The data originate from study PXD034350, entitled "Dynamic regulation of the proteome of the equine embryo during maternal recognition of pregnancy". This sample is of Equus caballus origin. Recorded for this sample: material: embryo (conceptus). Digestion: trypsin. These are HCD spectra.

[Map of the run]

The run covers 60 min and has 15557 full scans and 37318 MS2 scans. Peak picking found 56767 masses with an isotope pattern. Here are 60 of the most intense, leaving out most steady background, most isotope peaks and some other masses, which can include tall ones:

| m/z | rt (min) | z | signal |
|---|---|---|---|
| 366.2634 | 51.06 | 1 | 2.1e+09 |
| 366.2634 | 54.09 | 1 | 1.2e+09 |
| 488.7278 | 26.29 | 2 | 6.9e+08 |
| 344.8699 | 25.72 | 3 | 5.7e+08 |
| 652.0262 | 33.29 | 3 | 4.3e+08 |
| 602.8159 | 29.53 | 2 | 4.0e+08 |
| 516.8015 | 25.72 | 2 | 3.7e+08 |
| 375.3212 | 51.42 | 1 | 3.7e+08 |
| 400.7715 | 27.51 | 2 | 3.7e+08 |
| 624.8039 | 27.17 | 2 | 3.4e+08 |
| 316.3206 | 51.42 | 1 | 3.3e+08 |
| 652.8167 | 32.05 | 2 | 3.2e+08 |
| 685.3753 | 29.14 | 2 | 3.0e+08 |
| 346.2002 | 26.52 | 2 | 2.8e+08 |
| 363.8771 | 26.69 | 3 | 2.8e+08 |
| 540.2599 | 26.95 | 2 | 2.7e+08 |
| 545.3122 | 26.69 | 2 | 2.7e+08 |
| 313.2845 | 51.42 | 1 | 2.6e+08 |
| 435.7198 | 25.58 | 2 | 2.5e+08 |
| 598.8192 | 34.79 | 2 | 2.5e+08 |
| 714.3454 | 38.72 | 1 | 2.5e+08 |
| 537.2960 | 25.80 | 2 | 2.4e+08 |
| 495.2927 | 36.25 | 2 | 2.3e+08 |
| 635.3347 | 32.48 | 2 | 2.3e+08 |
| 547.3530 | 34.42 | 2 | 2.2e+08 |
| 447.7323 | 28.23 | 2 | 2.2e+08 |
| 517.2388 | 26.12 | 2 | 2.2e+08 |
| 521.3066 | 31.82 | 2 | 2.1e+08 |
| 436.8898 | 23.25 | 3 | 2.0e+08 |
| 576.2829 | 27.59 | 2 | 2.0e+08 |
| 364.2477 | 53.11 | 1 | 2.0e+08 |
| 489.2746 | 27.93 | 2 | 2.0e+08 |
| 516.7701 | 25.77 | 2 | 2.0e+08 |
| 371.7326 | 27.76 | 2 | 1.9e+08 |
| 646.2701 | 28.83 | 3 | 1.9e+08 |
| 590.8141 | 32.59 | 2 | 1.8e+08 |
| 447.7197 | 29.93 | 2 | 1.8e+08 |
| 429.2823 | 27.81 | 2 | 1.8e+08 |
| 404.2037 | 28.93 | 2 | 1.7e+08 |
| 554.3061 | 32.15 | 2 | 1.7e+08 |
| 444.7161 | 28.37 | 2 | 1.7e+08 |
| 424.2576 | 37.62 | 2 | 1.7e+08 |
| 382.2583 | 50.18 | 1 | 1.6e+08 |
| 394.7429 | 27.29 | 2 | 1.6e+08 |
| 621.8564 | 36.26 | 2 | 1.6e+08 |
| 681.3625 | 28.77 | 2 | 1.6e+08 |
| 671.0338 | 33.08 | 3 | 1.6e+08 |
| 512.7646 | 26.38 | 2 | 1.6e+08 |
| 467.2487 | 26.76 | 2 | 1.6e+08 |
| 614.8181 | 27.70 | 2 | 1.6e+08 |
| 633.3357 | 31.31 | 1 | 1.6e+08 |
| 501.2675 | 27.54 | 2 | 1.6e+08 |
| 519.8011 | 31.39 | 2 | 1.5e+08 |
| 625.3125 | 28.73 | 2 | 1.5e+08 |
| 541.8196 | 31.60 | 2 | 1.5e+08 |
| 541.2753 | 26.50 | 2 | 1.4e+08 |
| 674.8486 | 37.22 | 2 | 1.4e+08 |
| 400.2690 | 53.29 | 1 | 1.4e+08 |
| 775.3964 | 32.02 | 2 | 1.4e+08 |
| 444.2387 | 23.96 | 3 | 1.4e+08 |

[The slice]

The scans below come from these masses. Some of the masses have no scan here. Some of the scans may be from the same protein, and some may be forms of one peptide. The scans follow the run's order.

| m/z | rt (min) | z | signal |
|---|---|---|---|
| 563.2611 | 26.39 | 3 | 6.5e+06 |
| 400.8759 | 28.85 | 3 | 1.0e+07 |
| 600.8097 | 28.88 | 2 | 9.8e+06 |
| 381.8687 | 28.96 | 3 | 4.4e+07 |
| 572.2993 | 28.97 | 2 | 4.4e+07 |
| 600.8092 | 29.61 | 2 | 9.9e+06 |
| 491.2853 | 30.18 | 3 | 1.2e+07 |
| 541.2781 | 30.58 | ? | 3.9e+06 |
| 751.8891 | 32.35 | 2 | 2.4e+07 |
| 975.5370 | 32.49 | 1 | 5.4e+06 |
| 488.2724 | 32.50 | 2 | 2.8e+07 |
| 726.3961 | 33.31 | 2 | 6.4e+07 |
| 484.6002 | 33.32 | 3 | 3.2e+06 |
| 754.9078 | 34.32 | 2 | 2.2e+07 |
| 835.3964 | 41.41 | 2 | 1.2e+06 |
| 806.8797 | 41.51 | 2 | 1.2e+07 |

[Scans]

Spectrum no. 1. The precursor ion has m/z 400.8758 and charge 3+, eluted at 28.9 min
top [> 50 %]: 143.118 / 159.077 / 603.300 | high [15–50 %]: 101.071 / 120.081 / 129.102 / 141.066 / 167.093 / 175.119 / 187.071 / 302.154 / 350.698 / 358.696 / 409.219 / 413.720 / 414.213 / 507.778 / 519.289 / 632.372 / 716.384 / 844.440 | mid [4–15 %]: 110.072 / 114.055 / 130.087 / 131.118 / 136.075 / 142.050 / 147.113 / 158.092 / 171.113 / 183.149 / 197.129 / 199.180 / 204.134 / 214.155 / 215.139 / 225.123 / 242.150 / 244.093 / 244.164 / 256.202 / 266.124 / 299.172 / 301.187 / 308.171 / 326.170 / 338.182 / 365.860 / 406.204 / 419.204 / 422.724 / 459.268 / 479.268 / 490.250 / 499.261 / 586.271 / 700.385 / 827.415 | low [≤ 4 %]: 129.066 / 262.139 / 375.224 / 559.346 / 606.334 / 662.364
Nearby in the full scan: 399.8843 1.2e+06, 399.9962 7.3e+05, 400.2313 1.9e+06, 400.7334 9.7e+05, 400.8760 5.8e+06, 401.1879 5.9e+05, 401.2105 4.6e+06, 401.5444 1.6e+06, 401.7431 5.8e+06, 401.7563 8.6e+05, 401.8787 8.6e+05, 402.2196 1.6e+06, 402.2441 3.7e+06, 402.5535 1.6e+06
Top candidate: DAGLQLH[+57.0215]AYR
Confidence in the match: 0.90
Peaks accounted for: 101.07 -> Q immonium | 110.07 -> H immonium | 129.07 -> internal AG | 136.08 -> Y immonium | 143.12 -> internal GL-CO | 158.09 -> y1-NH3 | 159.08 -> a2 | 171.11 -> internal GL | 175.12 -> y1 | 187.07 -> b2 | 214.16 -> internal LQ-CO | 242.15 -> internal LQ | 244.09 -> b3 | 266.12 -> internal H[+57.0215]A | 299.17 -> internal GLQ | 302.15 -> y4 2+ | 308.17 -> internal LH[+57.0215] | 338.18 -> y2 | 358.70 -> y5 2+ | 409.22 -> y3 | 414.21 -> y6-NH3 2+ | 422.72 -> y6 2+ | 479.27 -> y7 2+ | 499.26 -> y8-NH3 2+ | 507.78 -> y8 2+ | 586.27 -> y4-NH3 | 603.30 -> y4 | 716.38 -> y5 | 827.42 -> y6-NH3 | 844.44 -> y6

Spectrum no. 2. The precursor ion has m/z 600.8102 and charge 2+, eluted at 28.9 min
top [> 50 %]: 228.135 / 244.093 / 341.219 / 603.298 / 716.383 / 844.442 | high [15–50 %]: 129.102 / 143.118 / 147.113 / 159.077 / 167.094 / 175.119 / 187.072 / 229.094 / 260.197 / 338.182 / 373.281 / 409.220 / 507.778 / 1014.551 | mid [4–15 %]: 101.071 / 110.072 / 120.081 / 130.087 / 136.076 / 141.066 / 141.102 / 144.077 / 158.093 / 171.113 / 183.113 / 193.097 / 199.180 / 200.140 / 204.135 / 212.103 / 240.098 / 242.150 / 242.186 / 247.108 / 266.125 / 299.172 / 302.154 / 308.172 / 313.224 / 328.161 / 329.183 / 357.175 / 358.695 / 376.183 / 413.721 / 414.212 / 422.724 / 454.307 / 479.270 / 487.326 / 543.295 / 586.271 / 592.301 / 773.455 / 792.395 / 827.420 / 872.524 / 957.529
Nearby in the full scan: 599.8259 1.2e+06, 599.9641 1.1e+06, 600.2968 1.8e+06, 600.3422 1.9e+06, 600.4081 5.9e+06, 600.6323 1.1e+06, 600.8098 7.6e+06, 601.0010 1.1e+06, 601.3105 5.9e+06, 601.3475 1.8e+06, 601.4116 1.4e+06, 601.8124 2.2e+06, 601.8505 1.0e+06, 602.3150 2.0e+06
Same neutral mass as scan 1, in a different charge state and at about the same time. Shared peaks include scan 1's y3, y4, y5, y5 2+, y6, y6 2+, y7 2+ and y8 2+.
Top candidate: DAGLQLH[+57.0215]AYR
Confidence in the match: 0.90
Peaks accounted for: 101.07 -> Q immonium | 110.07 -> H immonium | 136.08 -> Y immonium | 143.12 -> internal GL-CO | 158.09 -> y1-NH3 | 159.08 -> a2 | 171.11 -> internal GL | 175.12 -> y1 | 187.07 -> b2 | 242.15 -> internal LQ | 244.09 -> b3 | 266.13 -> internal H[+57.0215]A | 299.17 -> internal GLQ | 308.17 -> internal LH[+57.0215] | 329.18 -> a4 | 338.18 -> y2 | 357.18 -> b4 | 358.70 -> y5 2+ | 409.22 -> y3 | 414.21 -> y6-NH3 2+ | 422.72 -> y6 2+ | 479.27 -> y7 2+ | 507.78 -> y8 2+ | 543.30 -> y9 2+ | 586.27 -> y4-NH3 | 592.30 -> parent-NH3 2+ | 603.30 -> y4 | 716.38 -> y5 | 792.40 -> b7 | 827.42 -> y6-NH3 | 844.44 -> y6 | 957.53 -> y7 | 1014.55 -> y8

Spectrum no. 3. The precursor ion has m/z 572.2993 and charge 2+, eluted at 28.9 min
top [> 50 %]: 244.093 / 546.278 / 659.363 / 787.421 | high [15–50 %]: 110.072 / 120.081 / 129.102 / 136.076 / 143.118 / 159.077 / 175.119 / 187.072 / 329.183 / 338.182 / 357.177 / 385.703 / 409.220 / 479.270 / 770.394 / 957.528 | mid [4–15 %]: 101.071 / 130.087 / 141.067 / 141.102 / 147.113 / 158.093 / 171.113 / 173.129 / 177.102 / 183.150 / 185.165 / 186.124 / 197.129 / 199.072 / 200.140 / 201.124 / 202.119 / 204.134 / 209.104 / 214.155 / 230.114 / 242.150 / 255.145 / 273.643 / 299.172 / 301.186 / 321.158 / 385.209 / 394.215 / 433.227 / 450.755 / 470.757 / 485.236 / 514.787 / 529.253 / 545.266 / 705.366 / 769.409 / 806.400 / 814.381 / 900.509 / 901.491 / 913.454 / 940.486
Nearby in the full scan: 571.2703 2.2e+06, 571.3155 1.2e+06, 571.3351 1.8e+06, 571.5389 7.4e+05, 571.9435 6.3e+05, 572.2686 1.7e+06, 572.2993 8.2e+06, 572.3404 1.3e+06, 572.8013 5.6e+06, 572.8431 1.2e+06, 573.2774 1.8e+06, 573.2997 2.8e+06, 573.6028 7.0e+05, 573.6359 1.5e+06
Compared with scan 1, the neutral mass is about 57.02 Da lighter. Recurring here: scan 1's b2, b3, y1, y2 and y3. Shifted by that mass, divided by the ion's charge: that scan's y4 to 546.28, y5 to 659.36, y6 to 787.42, y6 2+ to 394.22, y7 2+ to 450.76.
Top candidate: DAGLQLHAYR
Confidence in the match: 0.99
Peaks accounted for: 101.07 -> Q immonium | 110.07 -> H immonium | 136.08 -> Y immonium | 143.12 -> internal GL-CO | 158.09 -> y1-NH3 | 159.08 -> a2 | 171.11 -> internal GL | 175.12 -> y1 | 187.07 -> b2 | 209.10 -> internal HA | 214.16 -> internal LQ-CO | 242.15 -> internal LQ | 244.09 -> b3 | 299.17 -> internal GLQ | 321.16 -> y2-NH3 | 329.18 -> a4 | 338.18 -> y2 | 357.18 -> b4 | 385.70 -> y6-NH3 2+ | 394.22 -> y6 2+ | 409.22 -> y3 | 450.76 -> y7 2+ | 470.76 -> y8-NH3 2+ | 479.27 -> y8 2+ | 485.24 -> b5 | 514.79 -> y9 2+ | 529.25 -> y4-NH3 | 546.28 -> y4 | 659.36 -> y5 | 770.39 -> y6-NH3 | 787.42 -> y6 | 900.51 -> y7 | 957.53 -> y8

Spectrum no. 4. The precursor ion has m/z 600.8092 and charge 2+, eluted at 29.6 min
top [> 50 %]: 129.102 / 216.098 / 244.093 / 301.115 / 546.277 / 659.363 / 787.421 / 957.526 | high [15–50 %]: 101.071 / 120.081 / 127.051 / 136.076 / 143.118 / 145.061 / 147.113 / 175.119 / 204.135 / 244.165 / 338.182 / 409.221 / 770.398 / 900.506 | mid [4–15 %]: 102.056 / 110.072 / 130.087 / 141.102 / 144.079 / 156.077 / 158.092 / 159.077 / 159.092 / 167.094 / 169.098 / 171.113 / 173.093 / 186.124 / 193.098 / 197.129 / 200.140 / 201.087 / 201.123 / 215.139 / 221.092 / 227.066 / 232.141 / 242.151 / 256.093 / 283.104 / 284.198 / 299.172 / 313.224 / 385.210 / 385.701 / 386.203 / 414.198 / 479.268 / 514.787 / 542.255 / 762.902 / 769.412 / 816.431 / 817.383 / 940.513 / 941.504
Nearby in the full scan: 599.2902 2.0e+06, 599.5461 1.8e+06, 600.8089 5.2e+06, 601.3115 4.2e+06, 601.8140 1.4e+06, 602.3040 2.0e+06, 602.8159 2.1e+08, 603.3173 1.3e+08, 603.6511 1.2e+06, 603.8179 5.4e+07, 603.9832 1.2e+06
Same neutral mass as scan 1, at another charge. A modification may sit on another residue here, which would move the fragments between the two sites. Shared peaks include that scan's y1, y2 and y3.
Top candidate: [+57.0215]-DAGLQLHAYR
Confidence in the match: 0.65
Close rivals: D[+57.0215]AGLQLHAYR (0.25)
Fragments explained for the leading candidate: 101.07 -> Q immonium | 110.07 -> H immonium | 136.08 -> Y immonium | 143.12 -> internal GL-CO | 145.06 -> a1 | 158.09 -> y1-NH3 | 171.11 -> internal GL | 175.12 -> y1 | 216.10 -> a2 | 242.15 -> internal LQ | 244.09 -> b2 | 283.10 -> b3-H2O | 299.17 -> internal GLQ | 301.12 -> b3 | 338.18 -> y2 | 385.70 -> y6-NH3 2+ | 386.20 -> a4 | 409.22 -> y3 | 414.20 -> b4 | 479.27 -> y8 2+ | 514.79 -> y9 2+ | 542.26 -> b5 | 546.28 -> y4 | 659.36 -> y5 | 770.40 -> y6-NH3 | 787.42 -> y6 | 900.51 -> y7 | 957.53 -> y8

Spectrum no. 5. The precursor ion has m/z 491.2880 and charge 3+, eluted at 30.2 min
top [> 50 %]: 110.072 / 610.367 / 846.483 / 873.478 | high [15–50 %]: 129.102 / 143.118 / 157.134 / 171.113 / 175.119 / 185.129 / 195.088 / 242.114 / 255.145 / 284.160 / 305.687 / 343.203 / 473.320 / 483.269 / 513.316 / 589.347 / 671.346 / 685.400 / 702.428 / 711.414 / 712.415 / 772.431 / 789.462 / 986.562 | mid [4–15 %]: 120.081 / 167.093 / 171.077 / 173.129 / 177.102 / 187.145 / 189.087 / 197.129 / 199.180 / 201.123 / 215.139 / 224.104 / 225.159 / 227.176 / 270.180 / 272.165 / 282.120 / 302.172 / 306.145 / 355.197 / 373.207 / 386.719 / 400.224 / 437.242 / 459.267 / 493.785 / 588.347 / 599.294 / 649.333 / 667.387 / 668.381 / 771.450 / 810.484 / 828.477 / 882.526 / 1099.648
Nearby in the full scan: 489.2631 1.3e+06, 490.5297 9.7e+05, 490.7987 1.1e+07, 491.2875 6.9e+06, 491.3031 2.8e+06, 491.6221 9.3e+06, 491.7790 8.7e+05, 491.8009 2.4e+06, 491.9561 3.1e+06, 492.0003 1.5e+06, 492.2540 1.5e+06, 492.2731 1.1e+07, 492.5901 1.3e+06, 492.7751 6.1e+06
Top candidate: IASTILTSPD[+57.0215]LRK
Confidence in the match: 0.20
Close rivals: IASTILTSPDLRK[+57.0215] (0.10)
Fragments explained for the leading candidate: 129.10 -> y1-H2O | 157.13 -> a2 | 185.13 -> b2 | 284.16 -> internal STI-H2O | 302.17 -> internal STI | 343.20 -> y5 2+ | 355.20 -> b4-H2O | 373.21 -> b4 | 386.72 -> y6 2+ | 437.24 -> y7 2+ | 493.79 -> y8 2+ | 588.35 -> y4 | 667.39 -> y5-H2O | 685.40 -> y5 | 772.43 -> y6 | 873.48 -> y7 | 986.56 -> y8 | 1099.65 -> y9

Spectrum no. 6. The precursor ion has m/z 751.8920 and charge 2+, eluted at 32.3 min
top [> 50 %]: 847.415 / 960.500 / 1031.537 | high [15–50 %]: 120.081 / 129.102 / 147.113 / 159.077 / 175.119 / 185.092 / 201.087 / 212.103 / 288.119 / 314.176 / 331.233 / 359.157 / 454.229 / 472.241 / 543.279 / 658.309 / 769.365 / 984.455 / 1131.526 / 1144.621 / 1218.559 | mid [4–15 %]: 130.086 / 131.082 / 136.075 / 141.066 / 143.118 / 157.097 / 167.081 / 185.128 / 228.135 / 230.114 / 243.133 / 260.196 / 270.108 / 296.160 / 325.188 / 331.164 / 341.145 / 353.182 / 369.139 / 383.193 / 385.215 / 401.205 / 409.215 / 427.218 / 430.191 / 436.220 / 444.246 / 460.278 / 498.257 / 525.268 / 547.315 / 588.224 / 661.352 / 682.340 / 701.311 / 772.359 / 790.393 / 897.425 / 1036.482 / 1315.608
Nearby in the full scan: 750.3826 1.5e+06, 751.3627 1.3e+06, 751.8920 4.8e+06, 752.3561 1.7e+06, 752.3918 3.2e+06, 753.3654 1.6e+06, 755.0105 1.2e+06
Top candidate: ASAELALGENSEALK
Confidence in the match: 0.99
Peaks accounted for: 129.10 -> y1-H2O | 130.09 -> y1-NH3 | 131.08 -> a2 | 141.07 -> b2-H2O | 147.11 -> y1 | 159.08 -> b2 | 185.13 -> internal LA | 201.09 -> internal AE | 212.10 -> b3-H2O | 230.11 -> b3 | 243.13 -> internal EL | 260.20 -> y2 | 270.11 -> internal SAE-H2O | 288.12 -> internal SAE | 331.16 -> a4 | 331.23 -> y3 | 341.15 -> b4-H2O | 359.16 -> b4 | 401.21 -> internal SAEL | 444.25 -> a5 | 454.23 -> b5-H2O | 460.28 -> y4 | 472.24 -> b5 | 525.27 -> b6-H2O | 543.28 -> b6 | 547.32 -> y5 | 661.35 -> y6 | 790.39 -> y7 | 847.42 -> y8 | 960.50 -> y9 | 1031.54 -> y10 | 1144.62 -> y11

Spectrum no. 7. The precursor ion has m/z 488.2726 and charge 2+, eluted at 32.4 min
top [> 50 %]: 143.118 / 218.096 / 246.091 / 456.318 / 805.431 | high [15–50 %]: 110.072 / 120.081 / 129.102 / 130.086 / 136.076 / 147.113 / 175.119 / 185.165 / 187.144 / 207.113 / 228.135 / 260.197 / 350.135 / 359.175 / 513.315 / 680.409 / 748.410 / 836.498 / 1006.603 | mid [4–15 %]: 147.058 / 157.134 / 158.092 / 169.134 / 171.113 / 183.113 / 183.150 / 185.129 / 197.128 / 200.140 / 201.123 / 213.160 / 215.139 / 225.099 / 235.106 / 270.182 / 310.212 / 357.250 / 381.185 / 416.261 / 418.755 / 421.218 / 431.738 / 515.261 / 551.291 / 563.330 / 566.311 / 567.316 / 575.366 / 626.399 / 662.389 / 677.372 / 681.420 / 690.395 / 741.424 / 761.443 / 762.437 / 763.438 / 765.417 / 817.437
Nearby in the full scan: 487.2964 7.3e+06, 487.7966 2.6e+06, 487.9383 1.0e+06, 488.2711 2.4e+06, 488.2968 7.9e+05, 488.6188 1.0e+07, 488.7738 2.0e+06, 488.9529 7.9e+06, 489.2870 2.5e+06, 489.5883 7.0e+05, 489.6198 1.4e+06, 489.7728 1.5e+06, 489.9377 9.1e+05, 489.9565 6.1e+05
Top candidate: [+57.0215]-IGANFLQR
Confidence in the match: 0.85
Peaks accounted for: 120.08 -> F immonium | 143.12 -> a1 | 158.09 -> y1-NH3 | 171.11 -> b1 | 175.12 -> y1 | 200.14 -> a2 | 228.14 -> b2 | 416.26 -> y3 | 563.33 -> y4 | 677.37 -> y5 | 748.41 -> y6 | 805.43 -> y7

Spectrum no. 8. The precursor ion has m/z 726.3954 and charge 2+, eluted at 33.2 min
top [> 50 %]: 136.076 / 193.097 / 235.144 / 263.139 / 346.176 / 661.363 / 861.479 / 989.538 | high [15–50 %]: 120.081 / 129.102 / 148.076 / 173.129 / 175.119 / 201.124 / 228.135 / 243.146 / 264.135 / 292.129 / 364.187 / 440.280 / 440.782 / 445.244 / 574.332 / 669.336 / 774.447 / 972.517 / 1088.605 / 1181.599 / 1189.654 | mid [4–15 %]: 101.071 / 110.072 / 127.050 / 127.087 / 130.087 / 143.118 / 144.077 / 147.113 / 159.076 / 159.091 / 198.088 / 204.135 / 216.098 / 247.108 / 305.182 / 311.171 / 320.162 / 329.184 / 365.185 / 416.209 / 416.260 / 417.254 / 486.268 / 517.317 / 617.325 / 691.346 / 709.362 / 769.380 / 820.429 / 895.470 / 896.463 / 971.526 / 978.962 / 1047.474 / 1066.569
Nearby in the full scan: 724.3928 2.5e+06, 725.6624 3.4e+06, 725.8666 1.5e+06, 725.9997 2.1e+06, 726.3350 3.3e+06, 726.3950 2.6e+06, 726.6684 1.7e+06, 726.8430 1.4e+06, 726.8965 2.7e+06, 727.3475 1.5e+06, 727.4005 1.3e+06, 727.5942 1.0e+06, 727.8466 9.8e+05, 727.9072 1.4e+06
Top candidate: YVTVQSISGTGALR
Confidence in the match: 0.99
Peaks accounted for: 101.07 -> Q immonium | 136.08 -> Y immonium | 159.08 -> internal GT | 173.13 -> internal VT-CO | 175.12 -> y1 | 198.09 -> internal QS-H2O | 201.12 -> internal VT | 216.10 -> internal QS | 228.14 -> internal VQ | 235.14 -> a2 | 263.14 -> b2 | 311.17 -> internal TVQ-H2O | 329.18 -> internal TVQ | 346.18 -> b3-H2O | 364.19 -> b3 | 416.26 -> y4 | 445.24 -> b4-H2O | 486.27 -> y10-H2O 2+ | 574.33 -> y6 | 661.36 -> y7 | 774.45 -> y8 | 861.48 -> y9 | 971.53 -> y10-H2O | 972.52 -> y10-NH3 | 989.54 -> y10 | 1088.61 -> y11 | 1189.65 -> y12

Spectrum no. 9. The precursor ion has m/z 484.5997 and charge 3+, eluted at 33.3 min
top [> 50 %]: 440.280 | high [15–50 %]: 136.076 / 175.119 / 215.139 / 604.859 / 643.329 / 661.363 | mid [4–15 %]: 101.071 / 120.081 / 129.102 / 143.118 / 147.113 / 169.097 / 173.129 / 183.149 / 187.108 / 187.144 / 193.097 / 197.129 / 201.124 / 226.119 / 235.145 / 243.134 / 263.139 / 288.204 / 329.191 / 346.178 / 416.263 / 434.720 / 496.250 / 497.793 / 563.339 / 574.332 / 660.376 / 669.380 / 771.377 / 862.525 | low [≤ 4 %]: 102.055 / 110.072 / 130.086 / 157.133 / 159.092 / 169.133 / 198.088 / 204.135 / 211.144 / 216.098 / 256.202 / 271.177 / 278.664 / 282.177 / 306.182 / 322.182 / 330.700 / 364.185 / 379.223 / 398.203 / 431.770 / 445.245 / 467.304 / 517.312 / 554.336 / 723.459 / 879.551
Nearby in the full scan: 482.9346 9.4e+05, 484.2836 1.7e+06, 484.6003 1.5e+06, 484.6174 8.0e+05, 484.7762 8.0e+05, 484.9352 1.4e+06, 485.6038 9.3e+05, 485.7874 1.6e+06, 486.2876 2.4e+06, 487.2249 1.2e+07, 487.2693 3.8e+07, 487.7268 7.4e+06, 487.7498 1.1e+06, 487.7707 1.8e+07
Same neutral mass as scan 8, in a different charge state and at about the same time. Shared peaks include scan 8's b2, b3, y1, y4, y6 and y7.
Top candidate: YVTVQSISGTGALR
Confidence in the match: 0.99
Peaks accounted for: 101.07 -> Q immonium | 136.08 -> Y immonium | 175.12 -> y1 | 198.09 -> internal GTG-H2O | 216.10 -> internal GTG | 235.15 -> a2 | 263.14 -> b2 | 271.18 -> y2-NH3 | 278.66 -> y6-H2O 2+ | 288.20 -> y2 | 322.18 -> y7-H2O 2+ | 346.18 -> b3-H2O | 364.19 -> b3 | 416.26 -> y4 | 445.25 -> b4-H2O | 517.31 -> y5 | 574.33 -> y6 | 661.36 -> y7

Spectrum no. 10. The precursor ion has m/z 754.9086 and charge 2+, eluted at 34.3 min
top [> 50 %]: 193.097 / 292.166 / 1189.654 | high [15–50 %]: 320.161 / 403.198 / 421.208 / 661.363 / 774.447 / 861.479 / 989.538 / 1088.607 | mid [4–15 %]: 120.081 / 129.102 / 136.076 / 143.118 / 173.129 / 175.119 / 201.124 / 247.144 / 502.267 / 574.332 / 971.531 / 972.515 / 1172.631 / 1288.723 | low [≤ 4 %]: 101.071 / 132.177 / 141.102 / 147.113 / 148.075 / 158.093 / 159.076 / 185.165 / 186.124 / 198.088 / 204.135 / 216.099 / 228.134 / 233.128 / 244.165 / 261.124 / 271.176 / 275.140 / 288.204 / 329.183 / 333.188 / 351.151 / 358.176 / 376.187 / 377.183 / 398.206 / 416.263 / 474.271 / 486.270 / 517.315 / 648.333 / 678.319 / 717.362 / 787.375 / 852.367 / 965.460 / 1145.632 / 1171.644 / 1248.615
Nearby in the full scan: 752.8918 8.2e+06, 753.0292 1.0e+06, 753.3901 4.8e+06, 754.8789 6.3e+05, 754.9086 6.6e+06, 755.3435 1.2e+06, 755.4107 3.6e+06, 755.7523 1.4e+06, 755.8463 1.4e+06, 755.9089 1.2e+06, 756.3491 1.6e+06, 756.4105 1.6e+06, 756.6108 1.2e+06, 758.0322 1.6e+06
Against scan 9, the neutral mass is about 57.03 Da heavier. The peaks in common include that scan's y1, y2, y4, y5, y6 and y7. Shifted by that mass: that scan's b2 to 320.16, b3 to 421.21.
Top candidate: [+57.0215]-YVTVQSISGTGALR
Confidence in the match: 0.85
Peaks accounted for: 101.07 -> Q immonium | 136.08 -> Y immonium | 158.09 -> y1-NH3 | 159.08 -> internal GT | 173.13 -> internal VT-CO | 175.12 -> y1 | 193.10 -> a1 | 198.09 -> internal QS-H2O | 201.12 -> internal VT | 216.10 -> internal QS | 228.13 -> internal VQ | 271.18 -> y2-NH3 | 288.20 -> y2 | 292.17 -> a2 | 320.16 -> b2 | 329.18 -> internal TVQ | 403.20 -> b3-H2O | 416.26 -> y4 | 421.21 -> b3 | 486.27 -> y10-H2O 2+ | 502.27 -> b4-H2O | 517.32 -> y5 | 574.33 -> y6 | 648.33 -> b5 | 661.36 -> y7 | 717.36 -> b6-H2O | 774.45 -> y8 | 861.48 -> y9 | 971.53 -> y10-H2O | 972.52 -> y10-NH3 | 989.54 -> y10 | 1088.61 -> y11 | 1171.64 -> y12-H2O | 1172.63 -> y12-NH3 | 1189.65 -> y12 | 1288.72 -> y13

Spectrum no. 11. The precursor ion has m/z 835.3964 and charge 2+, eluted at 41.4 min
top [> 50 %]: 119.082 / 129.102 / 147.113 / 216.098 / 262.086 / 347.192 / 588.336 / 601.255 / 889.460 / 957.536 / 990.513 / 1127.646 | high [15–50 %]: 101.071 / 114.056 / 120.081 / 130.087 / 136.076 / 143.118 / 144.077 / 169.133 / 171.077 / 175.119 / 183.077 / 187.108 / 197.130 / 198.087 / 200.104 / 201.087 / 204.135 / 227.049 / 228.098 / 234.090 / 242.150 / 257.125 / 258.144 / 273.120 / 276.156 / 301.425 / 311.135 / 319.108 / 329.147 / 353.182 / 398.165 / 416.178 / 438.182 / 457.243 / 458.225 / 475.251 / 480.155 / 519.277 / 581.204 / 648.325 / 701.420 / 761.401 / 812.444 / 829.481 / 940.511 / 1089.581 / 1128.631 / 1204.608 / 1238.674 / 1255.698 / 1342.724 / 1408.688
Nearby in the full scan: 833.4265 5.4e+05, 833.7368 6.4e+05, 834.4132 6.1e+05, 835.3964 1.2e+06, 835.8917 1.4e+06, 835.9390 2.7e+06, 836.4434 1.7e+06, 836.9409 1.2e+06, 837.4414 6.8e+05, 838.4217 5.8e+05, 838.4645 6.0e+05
Top candidate: TC[+57.0215]GFDVTGALED[+57.0215]ISK
Confidence in the match: 0.35
Peaks accounted for: 120.08 -> F immonium | 129.10 -> y1-H2O | 130.09 -> y1-NH3 | 147.11 -> y1 | 234.09 -> a2 | 242.15 -> internal GAL | 258.14 -> internal VTG | 262.09 -> b2 | 319.11 -> b3 | 480.16 -> internal C[+57.0215]GFD | 519.28 -> y4 | 581.20 -> b5 | 648.33 -> y5 | 761.40 -> y6 | 889.46 -> y8 | 990.51 -> y9 | 1089.58 -> y10 | 1204.61 -> y11 | 1408.69 -> y13

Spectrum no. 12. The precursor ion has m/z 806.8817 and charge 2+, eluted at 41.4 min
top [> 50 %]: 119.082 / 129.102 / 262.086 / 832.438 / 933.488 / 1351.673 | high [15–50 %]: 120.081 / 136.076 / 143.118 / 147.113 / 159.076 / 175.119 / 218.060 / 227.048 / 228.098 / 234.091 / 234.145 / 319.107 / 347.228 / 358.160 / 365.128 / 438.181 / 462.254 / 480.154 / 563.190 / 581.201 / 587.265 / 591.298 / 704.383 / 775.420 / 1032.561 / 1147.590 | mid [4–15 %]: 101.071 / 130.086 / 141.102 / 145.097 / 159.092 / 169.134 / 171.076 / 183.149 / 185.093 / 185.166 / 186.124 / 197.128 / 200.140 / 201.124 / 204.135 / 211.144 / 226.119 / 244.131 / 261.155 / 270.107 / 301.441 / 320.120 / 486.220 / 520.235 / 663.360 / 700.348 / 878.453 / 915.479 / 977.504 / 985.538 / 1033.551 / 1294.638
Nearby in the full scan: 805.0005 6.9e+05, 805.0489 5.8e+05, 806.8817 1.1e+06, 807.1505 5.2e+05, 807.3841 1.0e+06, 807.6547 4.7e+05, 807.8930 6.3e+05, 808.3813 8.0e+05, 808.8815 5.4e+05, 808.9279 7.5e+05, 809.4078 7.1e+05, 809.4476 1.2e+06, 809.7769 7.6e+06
Top candidate: TC[+57.0215]GFDVTGALEDISK
Confidence in the match: 0.99
Peaks accounted for: 120.08 -> F immonium | 129.10 -> y1-H2O | 130.09 -> y1-NH3 | 147.11 -> y1 | 159.08 -> internal TG | 201.12 -> internal VT | 218.06 -> internal C[+57.0215]G | 234.09 -> a2 | 234.15 -> y2 | 262.09 -> b2 | 319.11 -> b3 | 347.23 -> y3 | 358.16 -> internal LED | 365.13 -> internal C[+57.0215]GF | 462.25 -> y4 | 480.15 -> internal C[+57.0215]GFD | 563.19 -> b5-H2O | 581.20 -> b5 | 591.30 -> y5 | 704.38 -> y6 | 775.42 -> y7 | 832.44 -> y8 | 915.48 -> y9-H2O | 933.49 -> y9 | 1032.56 -> y10 | 1147.59 -> y11 | 1351.67 -> y13

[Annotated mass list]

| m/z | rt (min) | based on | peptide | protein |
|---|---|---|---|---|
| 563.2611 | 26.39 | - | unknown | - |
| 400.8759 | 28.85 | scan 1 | DAGLQLH[+57.0215]AYR | GOT2 |
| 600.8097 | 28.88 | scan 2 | DAGLQLH[+57.0215]AYR | GOT2 |
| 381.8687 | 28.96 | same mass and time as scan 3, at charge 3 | DAGLQLHAYR | GOT2 |
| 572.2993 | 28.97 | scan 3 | DAGLQLHAYR | GOT2 |
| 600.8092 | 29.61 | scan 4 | [+57.0215]-DAGLQLHAYR (site uncertain) | GOT2 |
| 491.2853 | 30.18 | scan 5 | IASTILTSPD[+57.0215]LRK (only a guess) | GOT2, if the peptide is right |
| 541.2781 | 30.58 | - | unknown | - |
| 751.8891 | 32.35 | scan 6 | ASAELALGENSEALK | GOT2 |
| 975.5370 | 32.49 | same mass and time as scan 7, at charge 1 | [+57.0215]-IGANFLQR | GOT2 |
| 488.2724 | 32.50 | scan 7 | [+57.0215]-IGANFLQR | GOT2 |
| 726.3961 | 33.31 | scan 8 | YVTVQSISGTGALR | GOT2 |
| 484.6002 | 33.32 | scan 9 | YVTVQSISGTGALR | GOT2 |
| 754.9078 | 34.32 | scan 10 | [+57.0215]-YVTVQSISGTGALR | GOT2 |
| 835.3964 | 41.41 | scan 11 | TC[+57.0215]GFDVTGALED[+57.0215]ISK (only a guess) | GOT2, if the peptide is right |
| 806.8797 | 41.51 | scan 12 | TC[+57.0215]GFDVTGALEDISK | GOT2 |

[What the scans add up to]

- Scans 1, 2, 3, 4, 6, 7, 8, 9, 10 and 12: 5 peptides of Aspartate aminotransferase, mitochondrial (GOT2, P08907). These scans cover residues 79-93, 97-118, 142-151 and 157-171 of its 401 residues. Scans 5 and 11 may belong here too.